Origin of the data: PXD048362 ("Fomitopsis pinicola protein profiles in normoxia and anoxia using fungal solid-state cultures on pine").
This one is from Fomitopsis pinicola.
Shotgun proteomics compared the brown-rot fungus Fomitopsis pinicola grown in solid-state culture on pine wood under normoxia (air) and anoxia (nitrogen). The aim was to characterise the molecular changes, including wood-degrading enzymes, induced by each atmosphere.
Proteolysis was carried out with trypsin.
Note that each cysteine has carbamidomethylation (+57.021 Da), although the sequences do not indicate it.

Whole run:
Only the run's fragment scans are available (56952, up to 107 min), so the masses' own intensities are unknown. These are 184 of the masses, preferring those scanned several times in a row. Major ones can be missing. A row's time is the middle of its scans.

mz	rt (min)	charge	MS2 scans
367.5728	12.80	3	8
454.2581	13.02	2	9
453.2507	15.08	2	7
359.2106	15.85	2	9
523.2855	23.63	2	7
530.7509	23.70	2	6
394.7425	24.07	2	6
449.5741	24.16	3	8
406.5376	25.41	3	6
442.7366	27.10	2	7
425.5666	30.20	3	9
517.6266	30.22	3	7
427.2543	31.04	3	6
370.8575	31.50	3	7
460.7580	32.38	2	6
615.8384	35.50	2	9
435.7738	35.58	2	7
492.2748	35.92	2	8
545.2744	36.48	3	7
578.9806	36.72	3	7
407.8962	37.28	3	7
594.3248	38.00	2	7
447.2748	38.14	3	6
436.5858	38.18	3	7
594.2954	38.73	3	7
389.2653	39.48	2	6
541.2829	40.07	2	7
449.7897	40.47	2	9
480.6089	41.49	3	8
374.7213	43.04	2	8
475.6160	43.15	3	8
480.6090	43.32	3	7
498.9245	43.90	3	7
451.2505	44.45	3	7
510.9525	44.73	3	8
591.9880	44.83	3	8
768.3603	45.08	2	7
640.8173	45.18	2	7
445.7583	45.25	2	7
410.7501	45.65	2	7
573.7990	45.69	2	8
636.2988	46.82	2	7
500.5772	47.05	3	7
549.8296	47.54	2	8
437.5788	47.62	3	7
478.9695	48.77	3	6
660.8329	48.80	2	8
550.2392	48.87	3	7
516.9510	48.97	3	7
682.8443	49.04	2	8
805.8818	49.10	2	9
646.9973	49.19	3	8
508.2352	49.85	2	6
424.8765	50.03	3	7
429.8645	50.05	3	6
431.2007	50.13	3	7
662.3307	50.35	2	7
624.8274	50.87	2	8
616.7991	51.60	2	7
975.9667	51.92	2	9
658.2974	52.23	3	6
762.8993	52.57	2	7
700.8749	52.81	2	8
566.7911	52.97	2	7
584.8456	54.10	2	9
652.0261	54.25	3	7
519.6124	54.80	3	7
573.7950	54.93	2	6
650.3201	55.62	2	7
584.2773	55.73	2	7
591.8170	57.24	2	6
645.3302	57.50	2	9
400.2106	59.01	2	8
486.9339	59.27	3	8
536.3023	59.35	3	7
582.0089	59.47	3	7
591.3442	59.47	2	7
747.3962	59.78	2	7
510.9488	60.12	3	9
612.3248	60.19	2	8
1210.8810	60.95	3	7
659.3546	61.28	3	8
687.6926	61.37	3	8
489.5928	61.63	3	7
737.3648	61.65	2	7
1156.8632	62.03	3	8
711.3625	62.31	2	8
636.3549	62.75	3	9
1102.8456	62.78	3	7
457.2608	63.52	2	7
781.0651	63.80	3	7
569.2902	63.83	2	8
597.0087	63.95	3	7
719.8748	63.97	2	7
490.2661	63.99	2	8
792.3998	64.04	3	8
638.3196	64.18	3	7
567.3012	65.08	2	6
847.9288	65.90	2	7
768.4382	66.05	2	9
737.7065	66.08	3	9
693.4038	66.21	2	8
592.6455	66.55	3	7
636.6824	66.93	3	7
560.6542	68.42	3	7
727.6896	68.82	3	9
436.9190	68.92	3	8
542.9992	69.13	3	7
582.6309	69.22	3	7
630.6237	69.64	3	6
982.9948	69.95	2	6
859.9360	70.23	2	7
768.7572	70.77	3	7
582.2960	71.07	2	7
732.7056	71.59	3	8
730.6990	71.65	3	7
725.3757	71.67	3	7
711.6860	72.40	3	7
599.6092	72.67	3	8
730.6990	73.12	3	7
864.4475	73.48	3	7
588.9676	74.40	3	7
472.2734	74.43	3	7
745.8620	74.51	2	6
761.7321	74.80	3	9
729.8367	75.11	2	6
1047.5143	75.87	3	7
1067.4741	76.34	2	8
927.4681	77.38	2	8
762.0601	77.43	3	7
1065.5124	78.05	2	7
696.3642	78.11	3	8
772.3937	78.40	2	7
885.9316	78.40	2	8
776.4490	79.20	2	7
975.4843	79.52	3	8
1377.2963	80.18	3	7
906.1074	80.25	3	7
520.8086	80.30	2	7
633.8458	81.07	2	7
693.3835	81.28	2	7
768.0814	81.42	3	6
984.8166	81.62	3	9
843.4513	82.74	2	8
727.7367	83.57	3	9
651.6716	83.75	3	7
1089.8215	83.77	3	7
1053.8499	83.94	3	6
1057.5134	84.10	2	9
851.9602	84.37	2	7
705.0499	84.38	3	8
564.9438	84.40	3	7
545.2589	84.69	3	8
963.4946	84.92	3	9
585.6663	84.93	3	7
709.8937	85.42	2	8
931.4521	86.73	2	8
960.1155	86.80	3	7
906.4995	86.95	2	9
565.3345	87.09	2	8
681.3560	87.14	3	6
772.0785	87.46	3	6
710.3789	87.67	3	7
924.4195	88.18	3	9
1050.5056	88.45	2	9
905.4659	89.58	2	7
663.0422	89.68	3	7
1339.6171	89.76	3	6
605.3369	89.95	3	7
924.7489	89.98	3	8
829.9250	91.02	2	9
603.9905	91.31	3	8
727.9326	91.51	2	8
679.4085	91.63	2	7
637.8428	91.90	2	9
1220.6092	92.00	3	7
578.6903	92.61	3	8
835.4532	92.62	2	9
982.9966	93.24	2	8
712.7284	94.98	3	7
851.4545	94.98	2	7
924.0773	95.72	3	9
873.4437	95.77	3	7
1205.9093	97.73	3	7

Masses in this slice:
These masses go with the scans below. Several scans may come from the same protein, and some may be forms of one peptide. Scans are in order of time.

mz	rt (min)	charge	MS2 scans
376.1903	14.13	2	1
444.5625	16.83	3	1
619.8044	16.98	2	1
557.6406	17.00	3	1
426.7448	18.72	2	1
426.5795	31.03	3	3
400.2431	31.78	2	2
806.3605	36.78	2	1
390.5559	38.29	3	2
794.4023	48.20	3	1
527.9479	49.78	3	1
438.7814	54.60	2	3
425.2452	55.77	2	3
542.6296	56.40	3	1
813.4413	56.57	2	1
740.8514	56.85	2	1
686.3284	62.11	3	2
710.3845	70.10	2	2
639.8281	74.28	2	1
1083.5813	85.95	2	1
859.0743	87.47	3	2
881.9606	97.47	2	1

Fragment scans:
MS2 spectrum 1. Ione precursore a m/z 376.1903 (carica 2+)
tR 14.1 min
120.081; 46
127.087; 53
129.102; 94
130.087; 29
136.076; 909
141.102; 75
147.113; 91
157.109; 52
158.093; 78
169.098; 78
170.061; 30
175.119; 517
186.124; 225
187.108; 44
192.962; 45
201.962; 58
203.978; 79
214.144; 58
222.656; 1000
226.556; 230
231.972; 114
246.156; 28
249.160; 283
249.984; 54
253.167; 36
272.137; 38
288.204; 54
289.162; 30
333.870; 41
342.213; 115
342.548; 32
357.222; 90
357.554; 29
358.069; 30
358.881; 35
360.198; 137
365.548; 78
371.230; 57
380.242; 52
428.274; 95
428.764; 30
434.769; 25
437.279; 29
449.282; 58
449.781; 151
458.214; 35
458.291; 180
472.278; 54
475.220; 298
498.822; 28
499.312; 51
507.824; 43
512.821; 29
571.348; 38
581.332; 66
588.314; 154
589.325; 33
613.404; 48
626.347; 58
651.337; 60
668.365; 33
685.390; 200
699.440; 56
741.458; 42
Peptide candidates:
  YIDGGAR, 0.95
Source protein: L-lactate dehydrogenase (cytochrome) (FOMPIDRAFT_70027, S8EGK0, Fomitopsis schrenkii)
Assignments:
136.08	immonium Y
175.12	y1+
475.22	y5+
249.16	a2+
588.31	y6+
360.20	y4+
158.09	y1-NH3+
157.11	y1-H2O+
246.16	y2+

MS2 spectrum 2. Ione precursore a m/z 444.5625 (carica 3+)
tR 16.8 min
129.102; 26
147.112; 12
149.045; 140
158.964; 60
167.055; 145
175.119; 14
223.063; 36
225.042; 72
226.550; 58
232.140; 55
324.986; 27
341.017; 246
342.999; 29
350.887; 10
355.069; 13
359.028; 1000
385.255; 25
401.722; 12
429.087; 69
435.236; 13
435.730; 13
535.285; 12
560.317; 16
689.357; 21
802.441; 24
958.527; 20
Peptide candidates:
  MNQGVLEEQRK, 0.90
Source protein: Autophagy-related protein 3 (FOMPIDRAFT_1021827, S8EHH8, Fomitopsis schrenkii)
Assignments:
129.10	y1-H2O+
802.44	y6+
689.36	y5+
958.53	y8+
560.32	y4+
401.72	y6++
535.29	y9-NH3++
147.11	y1+

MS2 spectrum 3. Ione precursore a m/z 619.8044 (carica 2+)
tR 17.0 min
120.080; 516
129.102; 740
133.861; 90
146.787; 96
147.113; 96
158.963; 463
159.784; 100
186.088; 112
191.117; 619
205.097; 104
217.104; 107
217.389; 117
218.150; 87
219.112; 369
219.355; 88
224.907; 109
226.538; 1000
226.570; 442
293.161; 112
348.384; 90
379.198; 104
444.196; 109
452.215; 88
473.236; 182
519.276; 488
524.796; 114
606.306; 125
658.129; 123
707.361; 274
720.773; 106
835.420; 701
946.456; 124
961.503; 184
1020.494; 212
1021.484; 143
Peptide candidates:
  AFGQGATSPSTSK, 0.99
Source protein: Autophagy-related protein 3 (FOMPIDRAFT_1021827, S8EHH8, Fomitopsis schrenkii)
Assignments:
129.10	y1-H2O+
835.42	y9+
191.12	a2+
120.08	immonium F
519.28	y5+
219.11	b2+
707.36	y7+
1020.49	y11+
473.24	y10-H2O++
606.31	y6+
186.09	int(GQ)
205.10	int(FG)
147.11	y1+

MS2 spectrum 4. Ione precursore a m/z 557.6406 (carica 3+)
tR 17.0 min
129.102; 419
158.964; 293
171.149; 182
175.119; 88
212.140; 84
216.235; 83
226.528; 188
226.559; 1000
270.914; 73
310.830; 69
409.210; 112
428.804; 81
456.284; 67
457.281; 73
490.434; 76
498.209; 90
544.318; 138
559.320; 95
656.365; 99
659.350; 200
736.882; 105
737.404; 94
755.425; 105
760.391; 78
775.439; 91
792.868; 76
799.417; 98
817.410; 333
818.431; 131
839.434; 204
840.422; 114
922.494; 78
Peptide candidates:
  VVKEVEAVGTDSGRPK, 0.99
Source protein: Peptidyl-prolyl cis-trans isomerase (FOMPIDRAFT_1024852, S8F8E9, Fomitopsis schrenkii)
Assignments:
129.10	y1-H2O+
817.41	y8+
659.35	y6+
171.15	a2+
544.32	y5+
409.21	y8++
755.43	b7+
736.88	y14++
737.40	b7-H2O+
760.39	y7+
457.28	y4+
456.28	b4+

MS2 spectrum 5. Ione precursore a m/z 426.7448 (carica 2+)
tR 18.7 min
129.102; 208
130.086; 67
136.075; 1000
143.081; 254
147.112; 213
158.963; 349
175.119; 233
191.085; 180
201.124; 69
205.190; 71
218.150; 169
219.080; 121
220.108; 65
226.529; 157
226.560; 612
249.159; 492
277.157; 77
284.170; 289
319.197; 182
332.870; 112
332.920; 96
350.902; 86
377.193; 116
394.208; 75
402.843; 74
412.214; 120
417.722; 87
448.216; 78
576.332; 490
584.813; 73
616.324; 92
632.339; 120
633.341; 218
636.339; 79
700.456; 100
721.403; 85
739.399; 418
Peptide candidates:
  IYGTVTAK, 0.99
Source protein: DUF1692-domain-containing protein (FOMPIDRAFT_1056111, S8DIE0, Fomitopsis schrenkii)
Assignments:
136.08	immonium Y
249.16	a2+
576.33	y6+
739.40	y7+
147.11	y1+
129.10	y1-H2O+
319.20	y3+
218.15	y2+
277.16	b2+
201.12	y2-NH3+
130.09	y1-NH3+

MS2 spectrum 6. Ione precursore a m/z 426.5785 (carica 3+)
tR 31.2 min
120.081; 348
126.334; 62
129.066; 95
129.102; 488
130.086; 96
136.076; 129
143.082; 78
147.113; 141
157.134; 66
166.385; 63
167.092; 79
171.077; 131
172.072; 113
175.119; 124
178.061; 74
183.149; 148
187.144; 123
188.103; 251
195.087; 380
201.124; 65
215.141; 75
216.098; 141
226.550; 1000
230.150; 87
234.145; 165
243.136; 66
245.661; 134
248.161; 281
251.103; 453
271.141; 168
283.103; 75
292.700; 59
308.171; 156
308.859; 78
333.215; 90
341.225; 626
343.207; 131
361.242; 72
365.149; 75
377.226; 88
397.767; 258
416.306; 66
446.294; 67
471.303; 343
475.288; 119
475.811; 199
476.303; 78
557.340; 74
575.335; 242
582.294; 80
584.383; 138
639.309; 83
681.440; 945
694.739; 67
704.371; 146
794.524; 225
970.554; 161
Peptide candidates:
  LGHPLGEVNITK, 0.99
Source protein: L-lactate dehydrogenase (cytochrome) (FOMPIDRAFT_70027, S8EGK0, Fomitopsis schrenkii)
Assignments:
129.10	y1-H2O+
248.16	y2+
575.34	b6+
970.55	y9+
308.17	b3+
704.37	b7+
147.11	y1+
475.29	y4+
130.09	y1-NH3+
230.15	y2-H2O+
361.24	y3+
Probably co-isolated: NTNGVLPLKAPR, 3+, precursor 427.25. Ions: y1+ 175.12, b2+ 216.10, y3+ 343.21, y4+ 471.30, y5+ 584.38, y6+ 681.44, y7+ 794.52

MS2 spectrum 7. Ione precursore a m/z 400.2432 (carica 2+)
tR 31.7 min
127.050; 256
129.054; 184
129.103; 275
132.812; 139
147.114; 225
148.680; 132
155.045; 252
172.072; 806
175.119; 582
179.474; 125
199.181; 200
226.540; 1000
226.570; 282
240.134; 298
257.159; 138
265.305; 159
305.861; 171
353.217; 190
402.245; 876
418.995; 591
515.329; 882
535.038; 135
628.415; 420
Peptide candidates:
  GNLLQVR, 0.95
Source protein: Autophagy-related protein 3 (FOMPIDRAFT_1021827, S8EHH8, Fomitopsis schrenkii)
Assignments:
515.33	y4+
402.25	y3+
172.07	b2+
175.12	y1+
628.42	y5+
155.05	b2-NH3+
257.16	a3+

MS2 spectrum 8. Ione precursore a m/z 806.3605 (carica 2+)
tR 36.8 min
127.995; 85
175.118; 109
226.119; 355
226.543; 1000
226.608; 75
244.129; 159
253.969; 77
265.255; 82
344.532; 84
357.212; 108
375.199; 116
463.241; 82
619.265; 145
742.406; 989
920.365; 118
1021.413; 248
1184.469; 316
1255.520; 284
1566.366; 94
Peptide candidates:
  ATALAYTDADEDAER, 0.99
Source protein: Autophagy-related protein 3 (FOMPIDRAFT_1021827, S8EHH8, Fomitopsis schrenkii)
Assignments:
226.12	b3-H2O+
1184.47	y10+
1255.52	y11+
1021.41	y9+
244.13	b3+
619.27	y5+
920.37	y8+
375.20	y3+
175.12	y1+
357.21	b4+

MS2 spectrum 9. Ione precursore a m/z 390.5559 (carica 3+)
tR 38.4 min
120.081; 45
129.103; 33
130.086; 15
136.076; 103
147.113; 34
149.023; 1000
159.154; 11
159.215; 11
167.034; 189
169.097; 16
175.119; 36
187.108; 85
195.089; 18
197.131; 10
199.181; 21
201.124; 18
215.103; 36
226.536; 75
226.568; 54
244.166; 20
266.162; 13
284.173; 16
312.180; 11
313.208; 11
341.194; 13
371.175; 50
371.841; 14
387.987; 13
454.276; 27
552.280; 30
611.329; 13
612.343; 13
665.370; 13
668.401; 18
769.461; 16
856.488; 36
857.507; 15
Peptide candidates:
  VDVSTTILGHK, 0.90
Source protein: L-lactate dehydrogenase (cytochrome) (FOMPIDRAFT_70027, S8EGK0, Fomitopsis schrenkii)
Assignments:
187.11	a2+
856.49	y8+
215.10	b2+
147.11	y1+
129.10	y1-H2O+
454.28	y4+
668.40	y6+
769.46	y7+
284.17	y2+
130.09	y1-NH3+
266.16	y2-H2O+
341.19	y3+

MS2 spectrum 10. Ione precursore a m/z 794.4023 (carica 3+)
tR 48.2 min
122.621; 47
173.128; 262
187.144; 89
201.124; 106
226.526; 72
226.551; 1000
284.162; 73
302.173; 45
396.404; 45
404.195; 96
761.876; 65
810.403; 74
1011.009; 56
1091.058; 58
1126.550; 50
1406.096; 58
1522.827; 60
Peptide candidates:
  TVTIEAFPHSTSLQAASVHPCK, 0.60
  something else, 0.40
Source protein: Autophagy-related protein 3 (FOMPIDRAFT_1021827, S8EHH8, Fomitopsis schrenkii), if the peptide is right
Assignments:
173.13	a2+
201.12	b2+
404.20	y3+
810.40	y15++
284.16	b3-H2O+
761.88	y14++
1091.06	y20++
302.17	b3+

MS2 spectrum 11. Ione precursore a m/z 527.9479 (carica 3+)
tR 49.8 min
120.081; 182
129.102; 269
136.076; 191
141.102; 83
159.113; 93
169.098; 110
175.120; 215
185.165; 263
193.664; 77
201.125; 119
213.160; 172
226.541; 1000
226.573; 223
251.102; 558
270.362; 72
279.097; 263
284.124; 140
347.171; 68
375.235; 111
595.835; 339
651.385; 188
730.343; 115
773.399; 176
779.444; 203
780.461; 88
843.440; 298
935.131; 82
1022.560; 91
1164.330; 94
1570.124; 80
Peptide candidates:
  DYLPADKQYLVTR, 0.99
Source protein: Autophagy-related protein 3 (FOMPIDRAFT_1021827, S8EHH8, Fomitopsis schrenkii)
Assignments:
251.10	a2+
595.84	y10++
279.10	b2+
175.12	y1+
779.44	y6+
136.08	immonium Y
651.39	y5+
284.12	int(PAD)
375.24	y3+
1022.56	y8+

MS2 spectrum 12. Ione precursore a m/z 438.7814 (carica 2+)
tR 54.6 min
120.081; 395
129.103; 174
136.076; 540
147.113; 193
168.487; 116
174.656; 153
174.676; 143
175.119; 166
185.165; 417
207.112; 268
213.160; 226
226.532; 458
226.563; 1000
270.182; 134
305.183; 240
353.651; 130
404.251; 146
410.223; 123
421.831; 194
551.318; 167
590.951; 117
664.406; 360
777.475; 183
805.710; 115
Peptide candidates:
  VLIFVGTK, 0.98
Source protein: ATP-dependent RNA helicase DBP2-A (FOMPIDRAFT_1025306, S8DVU6, Fomitopsis schrenkii)
Assignments:
185.17	a2+
120.08	immonium F
664.41	y6+
305.18	y3+
213.16	b2+
147.11	y1+
129.10	y1-H2O+
551.32	y5+
404.25	y4+

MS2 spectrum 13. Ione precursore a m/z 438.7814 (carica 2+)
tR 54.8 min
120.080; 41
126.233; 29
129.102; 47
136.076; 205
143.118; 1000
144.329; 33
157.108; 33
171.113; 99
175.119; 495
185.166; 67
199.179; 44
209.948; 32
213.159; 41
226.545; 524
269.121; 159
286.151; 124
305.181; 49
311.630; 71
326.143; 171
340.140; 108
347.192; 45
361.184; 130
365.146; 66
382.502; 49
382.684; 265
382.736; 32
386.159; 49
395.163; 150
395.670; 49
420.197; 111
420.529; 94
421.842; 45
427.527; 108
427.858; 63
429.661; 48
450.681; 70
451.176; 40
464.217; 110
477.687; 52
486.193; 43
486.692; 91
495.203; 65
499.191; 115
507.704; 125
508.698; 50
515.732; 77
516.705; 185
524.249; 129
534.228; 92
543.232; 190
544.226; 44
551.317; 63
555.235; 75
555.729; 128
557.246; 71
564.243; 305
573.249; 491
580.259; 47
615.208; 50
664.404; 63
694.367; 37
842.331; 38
Peptide candidates:
  VLIFVGTK, 0.30
  something else, 0.70
Source protein: ATP-dependent RNA helicase DBP2-A (FOMPIDRAFT_1025306, S8DVU6, Fomitopsis schrenkii), if the peptide is right
Assignments:
185.17	a2+
551.32	y5+
664.40	y6+
305.18	y3+
129.10	y1-H2O+
213.16	b2+
120.08	immonium F

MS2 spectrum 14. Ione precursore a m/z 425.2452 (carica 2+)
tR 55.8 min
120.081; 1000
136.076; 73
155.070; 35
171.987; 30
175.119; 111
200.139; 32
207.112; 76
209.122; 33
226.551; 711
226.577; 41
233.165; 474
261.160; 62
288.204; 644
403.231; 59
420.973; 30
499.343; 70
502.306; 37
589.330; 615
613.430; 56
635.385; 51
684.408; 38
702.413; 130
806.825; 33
Peptide candidates:
  FLSVDLR, 0.99
Source protein: DUF1692-domain-containing protein (FOMPIDRAFT_1056111, S8DIE0, Fomitopsis schrenkii)
Assignments:
120.08	immonium F
288.20	y2+
589.33	y5+
233.17	a2+
702.41	y6+
175.12	y1+
261.16	b2+
403.23	y3+
684.41	y6-H2O+

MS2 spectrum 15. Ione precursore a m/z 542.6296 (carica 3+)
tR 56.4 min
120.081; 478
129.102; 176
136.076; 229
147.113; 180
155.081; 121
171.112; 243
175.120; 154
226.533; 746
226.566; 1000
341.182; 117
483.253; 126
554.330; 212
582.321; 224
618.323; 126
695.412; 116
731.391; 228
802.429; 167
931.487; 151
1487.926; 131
Peptide candidates:
  VAAPSGVIEAGEVEVAK, 0.90
Source protein: Autophagy-related protein 3 (FOMPIDRAFT_1021827, S8EHH8, Fomitopsis schrenkii)
Assignments:
171.11	b2+
731.39	y7+
582.32	b7+
554.33	a7+
147.11	y1+
129.10	y1-H2O+
802.43	y8+
931.49	y9+
483.25	b6+
341.18	int(PSGV)
695.41	b8+

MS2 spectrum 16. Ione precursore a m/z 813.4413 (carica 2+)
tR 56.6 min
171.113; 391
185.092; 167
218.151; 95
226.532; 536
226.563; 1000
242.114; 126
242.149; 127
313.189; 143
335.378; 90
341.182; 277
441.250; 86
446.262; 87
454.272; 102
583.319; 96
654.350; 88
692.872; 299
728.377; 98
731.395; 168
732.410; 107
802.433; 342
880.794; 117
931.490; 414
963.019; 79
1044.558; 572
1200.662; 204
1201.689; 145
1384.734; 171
Same neutral mass as scan 15, in a different charge state and at about the same time. Shared peaks include scan 15's b2+, y7+ and y8+.
Peptide candidates:
  VAAPSGVIEAGEVEVAK, 0.99
Source protein: Autophagy-related protein 3 (FOMPIDRAFT_1021827, S8EHH8, Fomitopsis schrenkii)
Assignments:
1044.56	y10+
171.11	b2+
802.43	y8+
692.87	y14++
341.18	int(PSGV)
1200.66	y12+
1384.73	y14+
731.40	y7+
185.09	int(PS)
242.15	b3+
242.11	int(PSG)
218.15	y2+
446.26	y4+

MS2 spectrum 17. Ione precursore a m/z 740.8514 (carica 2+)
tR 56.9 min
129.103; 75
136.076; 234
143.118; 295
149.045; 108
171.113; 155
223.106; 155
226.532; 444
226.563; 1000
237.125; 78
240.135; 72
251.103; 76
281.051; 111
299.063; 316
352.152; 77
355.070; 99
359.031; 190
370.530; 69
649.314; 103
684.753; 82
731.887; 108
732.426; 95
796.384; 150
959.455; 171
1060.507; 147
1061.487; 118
Peptide candidates:
  GISYTYFTTDNAK, 0.90
Source protein: ATP-dependent RNA helicase DBP2-A (FOMPIDRAFT_1025306, S8DVU6, Fomitopsis schrenkii)
Assignments:
143.12	a2+
136.08	immonium Y
959.46	y8+
171.11	b2+
796.38	y7+
1060.51	y9+
649.31	y6+
352.15	int(SYT)
129.10	y1-H2O+
240.14	b3-H2O+

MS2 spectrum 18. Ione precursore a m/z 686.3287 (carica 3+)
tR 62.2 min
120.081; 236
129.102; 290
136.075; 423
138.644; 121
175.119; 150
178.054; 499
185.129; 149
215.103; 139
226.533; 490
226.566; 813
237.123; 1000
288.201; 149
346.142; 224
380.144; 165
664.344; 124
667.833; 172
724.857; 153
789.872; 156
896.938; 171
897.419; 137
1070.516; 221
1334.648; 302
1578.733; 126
Peptide candidates:
  TYDVMITYDKYYQTPR, 0.90
Source protein: Autophagy-related protein 3 (FOMPIDRAFT_1021827, S8EHH8, Fomitopsis schrenkii)
Assignments:
237.12	a2+
136.08	immonium Y
1334.65	y10+
346.14	int(DVM)
1070.52	y8+
667.83	y10++
896.94	y14++
380.14	b3+
789.87	y12++
175.12	y1+
215.10	int(DV)
1578.73	y12+
664.34	y5+

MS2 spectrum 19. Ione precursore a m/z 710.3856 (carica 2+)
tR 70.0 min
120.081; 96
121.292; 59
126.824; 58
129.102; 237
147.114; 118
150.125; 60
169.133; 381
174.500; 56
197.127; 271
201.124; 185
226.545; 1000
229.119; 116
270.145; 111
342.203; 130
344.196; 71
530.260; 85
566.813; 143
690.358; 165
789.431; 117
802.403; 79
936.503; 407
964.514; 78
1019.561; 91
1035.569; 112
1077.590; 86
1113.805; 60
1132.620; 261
Peptide candidates:
  SSIPVFVCGAALAK, 0.90
Source protein: L-lactate dehydrogenase (cytochrome) (FOMPIDRAFT_70027, S8EGK0, Fomitopsis schrenkii)
Assignments:
936.50	y9+
1132.62	y11+
129.10	y1-H2O+
201.12	y2-NH3+
690.36	y7+
566.81	y11++
147.11	y1+
789.43	y8+
1035.57	y10+
270.15	b3-H2O+
120.08	immonium F
344.20	int(PVF)

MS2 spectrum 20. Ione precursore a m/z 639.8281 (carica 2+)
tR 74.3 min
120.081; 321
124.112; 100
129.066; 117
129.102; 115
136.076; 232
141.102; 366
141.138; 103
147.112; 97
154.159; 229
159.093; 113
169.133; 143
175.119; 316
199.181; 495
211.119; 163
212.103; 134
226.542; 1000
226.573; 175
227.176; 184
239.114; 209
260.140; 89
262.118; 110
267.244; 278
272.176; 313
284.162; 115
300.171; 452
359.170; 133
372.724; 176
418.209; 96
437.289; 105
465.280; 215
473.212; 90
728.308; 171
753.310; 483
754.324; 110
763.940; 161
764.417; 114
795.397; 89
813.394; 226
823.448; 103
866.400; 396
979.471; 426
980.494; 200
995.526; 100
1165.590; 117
Peptide candidates:
  IWLIGYDENR, 0.99
Source protein: Autophagy-related protein 3 (FOMPIDRAFT_1021827, S8EHH8, Fomitopsis schrenkii)
Assignments:
753.31	y6+
300.17	b2+
979.47	y8+
866.40	y7+
175.12	y1+
272.18	a2+
136.08	immonium Y
159.09	immonium W
418.21	y3+

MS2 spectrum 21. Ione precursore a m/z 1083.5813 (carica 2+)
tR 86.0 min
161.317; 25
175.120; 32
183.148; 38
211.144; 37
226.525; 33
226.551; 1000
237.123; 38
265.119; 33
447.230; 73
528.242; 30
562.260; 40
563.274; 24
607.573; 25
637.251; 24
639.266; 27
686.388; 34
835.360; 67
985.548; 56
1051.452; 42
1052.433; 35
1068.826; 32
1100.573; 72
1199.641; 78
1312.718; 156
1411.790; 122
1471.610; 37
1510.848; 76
Peptide candidates:
  VGEQNQVVIVDLADANNVLR, 0.90
Source protein: Clathrin heavy chain (DAEQUDRAFT_724880, A0A165RHC5, Daedalea quercina)
Assignments:
1312.72	y12+
1411.79	y13+
1199.64	y11+
1510.85	y14+
1100.57	y10+
985.55	y9+
686.39	y6+
175.12	y1+
528.24	b5+
639.27	b6-NH3+

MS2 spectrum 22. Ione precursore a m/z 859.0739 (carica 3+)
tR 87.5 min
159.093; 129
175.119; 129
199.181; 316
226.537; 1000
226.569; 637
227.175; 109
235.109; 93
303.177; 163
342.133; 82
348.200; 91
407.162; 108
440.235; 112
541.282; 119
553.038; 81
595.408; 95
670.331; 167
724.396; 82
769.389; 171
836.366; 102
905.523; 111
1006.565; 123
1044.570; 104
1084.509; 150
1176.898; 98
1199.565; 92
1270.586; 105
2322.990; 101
Peptide candidates:
  LLSFGDLSATGNEADEWVETHAGR, 0.90
Source protein: Autophagy-related protein 3 (FOMPIDRAFT_1021827, S8EHH8, Fomitopsis schrenkii)
Assignments:
199.18	a2+
769.39	y7+
670.33	y6+
303.18	y3+
1084.51	y9+
175.12	y1+
159.09	immonium W
541.28	y5+
440.24	y4+
227.18	b2+
1270.59	y11+
836.37	y15++
1199.57	y10+

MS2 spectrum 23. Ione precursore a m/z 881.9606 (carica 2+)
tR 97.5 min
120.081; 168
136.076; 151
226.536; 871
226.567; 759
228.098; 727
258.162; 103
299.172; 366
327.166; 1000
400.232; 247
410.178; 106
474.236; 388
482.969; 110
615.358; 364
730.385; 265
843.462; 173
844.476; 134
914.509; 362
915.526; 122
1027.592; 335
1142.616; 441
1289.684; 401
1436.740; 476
Peptide candidates:
  [+42.0106]-ANVFFDIAIDSKPAGR, 0.99
Source protein: Peptidyl-prolyl cis-trans isomerase (FOMPIDRAFT_1024852, S8F8E9, Fomitopsis schrenkii)
Assignments:
327.17	b3+
228.10	b2+
1436.74	y13+
1142.62	y11+
1289.68	y12+
474.24	b4+
299.17	a3+
615.36	y6+
914.51	y9+
1027.59	y10+
730.39	y7+
400.23	y4+
843.46	y8+
120.08	immonium F

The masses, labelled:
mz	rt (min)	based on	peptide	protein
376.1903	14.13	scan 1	YIDGGAR	L-lactate dehydrogenase (cytochrome) (S8EGK0)
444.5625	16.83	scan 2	MNQGVLEEQRK	Autophagy-related protein 3 (S8EHH8)
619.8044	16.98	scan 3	AFGQGATSPSTSK	Autophagy-related protein 3 (S8EHH8)
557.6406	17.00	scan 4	VVKEVEAVGTDSGRPK	Peptidyl-prolyl cis-trans isomerase (S8F8E9)
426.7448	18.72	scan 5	IYGTVTAK	DUF1692-domain-containing protein (S8DIE0)
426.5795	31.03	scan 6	LGHPLGEVNITK	L-lactate dehydrogenase (cytochrome) (S8EGK0)
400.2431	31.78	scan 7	GNLLQVR	Autophagy-related protein 3 (S8EHH8)
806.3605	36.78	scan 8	ATALAYTDADEDAER	Autophagy-related protein 3 (S8EHH8)
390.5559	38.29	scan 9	VDVSTTILGHK	L-lactate dehydrogenase (cytochrome) (S8EGK0)
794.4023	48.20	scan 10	TVTIEAFPHSTSLQAASVHPCK (uncertain)	Autophagy-related protein 3 (S8EHH8), if the peptide is right
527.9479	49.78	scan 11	DYLPADKQYLVTR	Autophagy-related protein 3 (S8EHH8)
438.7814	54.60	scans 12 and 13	VLIFVGTK	ATP-dependent RNA helicase DBP2-A (S8DVU6)
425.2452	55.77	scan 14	FLSVDLR	DUF1692-domain-containing protein (S8DIE0)
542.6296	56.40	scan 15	VAAPSGVIEAGEVEVAK	Autophagy-related protein 3 (S8EHH8)
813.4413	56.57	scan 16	VAAPSGVIEAGEVEVAK	Autophagy-related protein 3 (S8EHH8)
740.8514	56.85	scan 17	GISYTYFTTDNAK	ATP-dependent RNA helicase DBP2-A (S8DVU6)
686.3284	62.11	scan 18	TYDVMITYDKYYQTPR	Autophagy-related protein 3 (S8EHH8)
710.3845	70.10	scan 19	SSIPVFVCGAALAK	L-lactate dehydrogenase (cytochrome) (S8EGK0)
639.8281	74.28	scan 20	IWLIGYDENR	Autophagy-related protein 3 (S8EHH8)
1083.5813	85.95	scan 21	VGEQNQVVIVDLADANNVLR	Clathrin heavy chain (A0A165RHC5)
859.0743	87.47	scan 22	LLSFGDLSATGNEADEWVETHAGR	Autophagy-related protein 3 (S8EHH8)
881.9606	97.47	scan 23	[+42.0106]-ANVFFDIAIDSKPAGR	Peptidyl-prolyl cis-trans isomerase (S8F8E9)

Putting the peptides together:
- Scans 1, 6, 9 and 19: 4 peptides of L-lactate dehydrogenase (cytochrome) (FOMPIDRAFT_70027, S8EGK0, Fomitopsis schrenkii). These scans cover residues 56-92 and 291-297 of its 374 residues.
- Scans 2, 3, 7, 8, 11, 15, 16, 18, 20 and 22: 9 peptides of Autophagy-related protein 3 (FOMPIDRAFT_1021827, S8EHH8, Fomitopsis schrenkii). These scans cover residues 61-73, 81-119, 189-238 and 291-314 of its 373 residues. Scan 10 may belong here too.
- Scans 4 and 23: 2 peptides of Peptidyl-prolyl cis-trans isomerase (FOMPIDRAFT_1024852, S8F8E9, Fomitopsis schrenkii). These scans cover residues 2-17 and 136-151 of its 162 residues.
- Scans 5 and 14: 2 peptides of DUF1692-domain-containing protein (FOMPIDRAFT_1056111, S8DIE0, Fomitopsis schrenkii). These scans cover residues 99-105 and 181-188 of its 548 residues.
- Scans 12 and 17: 2 peptides of ATP-dependent RNA helicase DBP2-A (FOMPIDRAFT_1025306, S8DVU6, Fomitopsis schrenkii). These scans cover residues 351-358 and 446-458 of its 539 residues. Scan 13 may belong here too.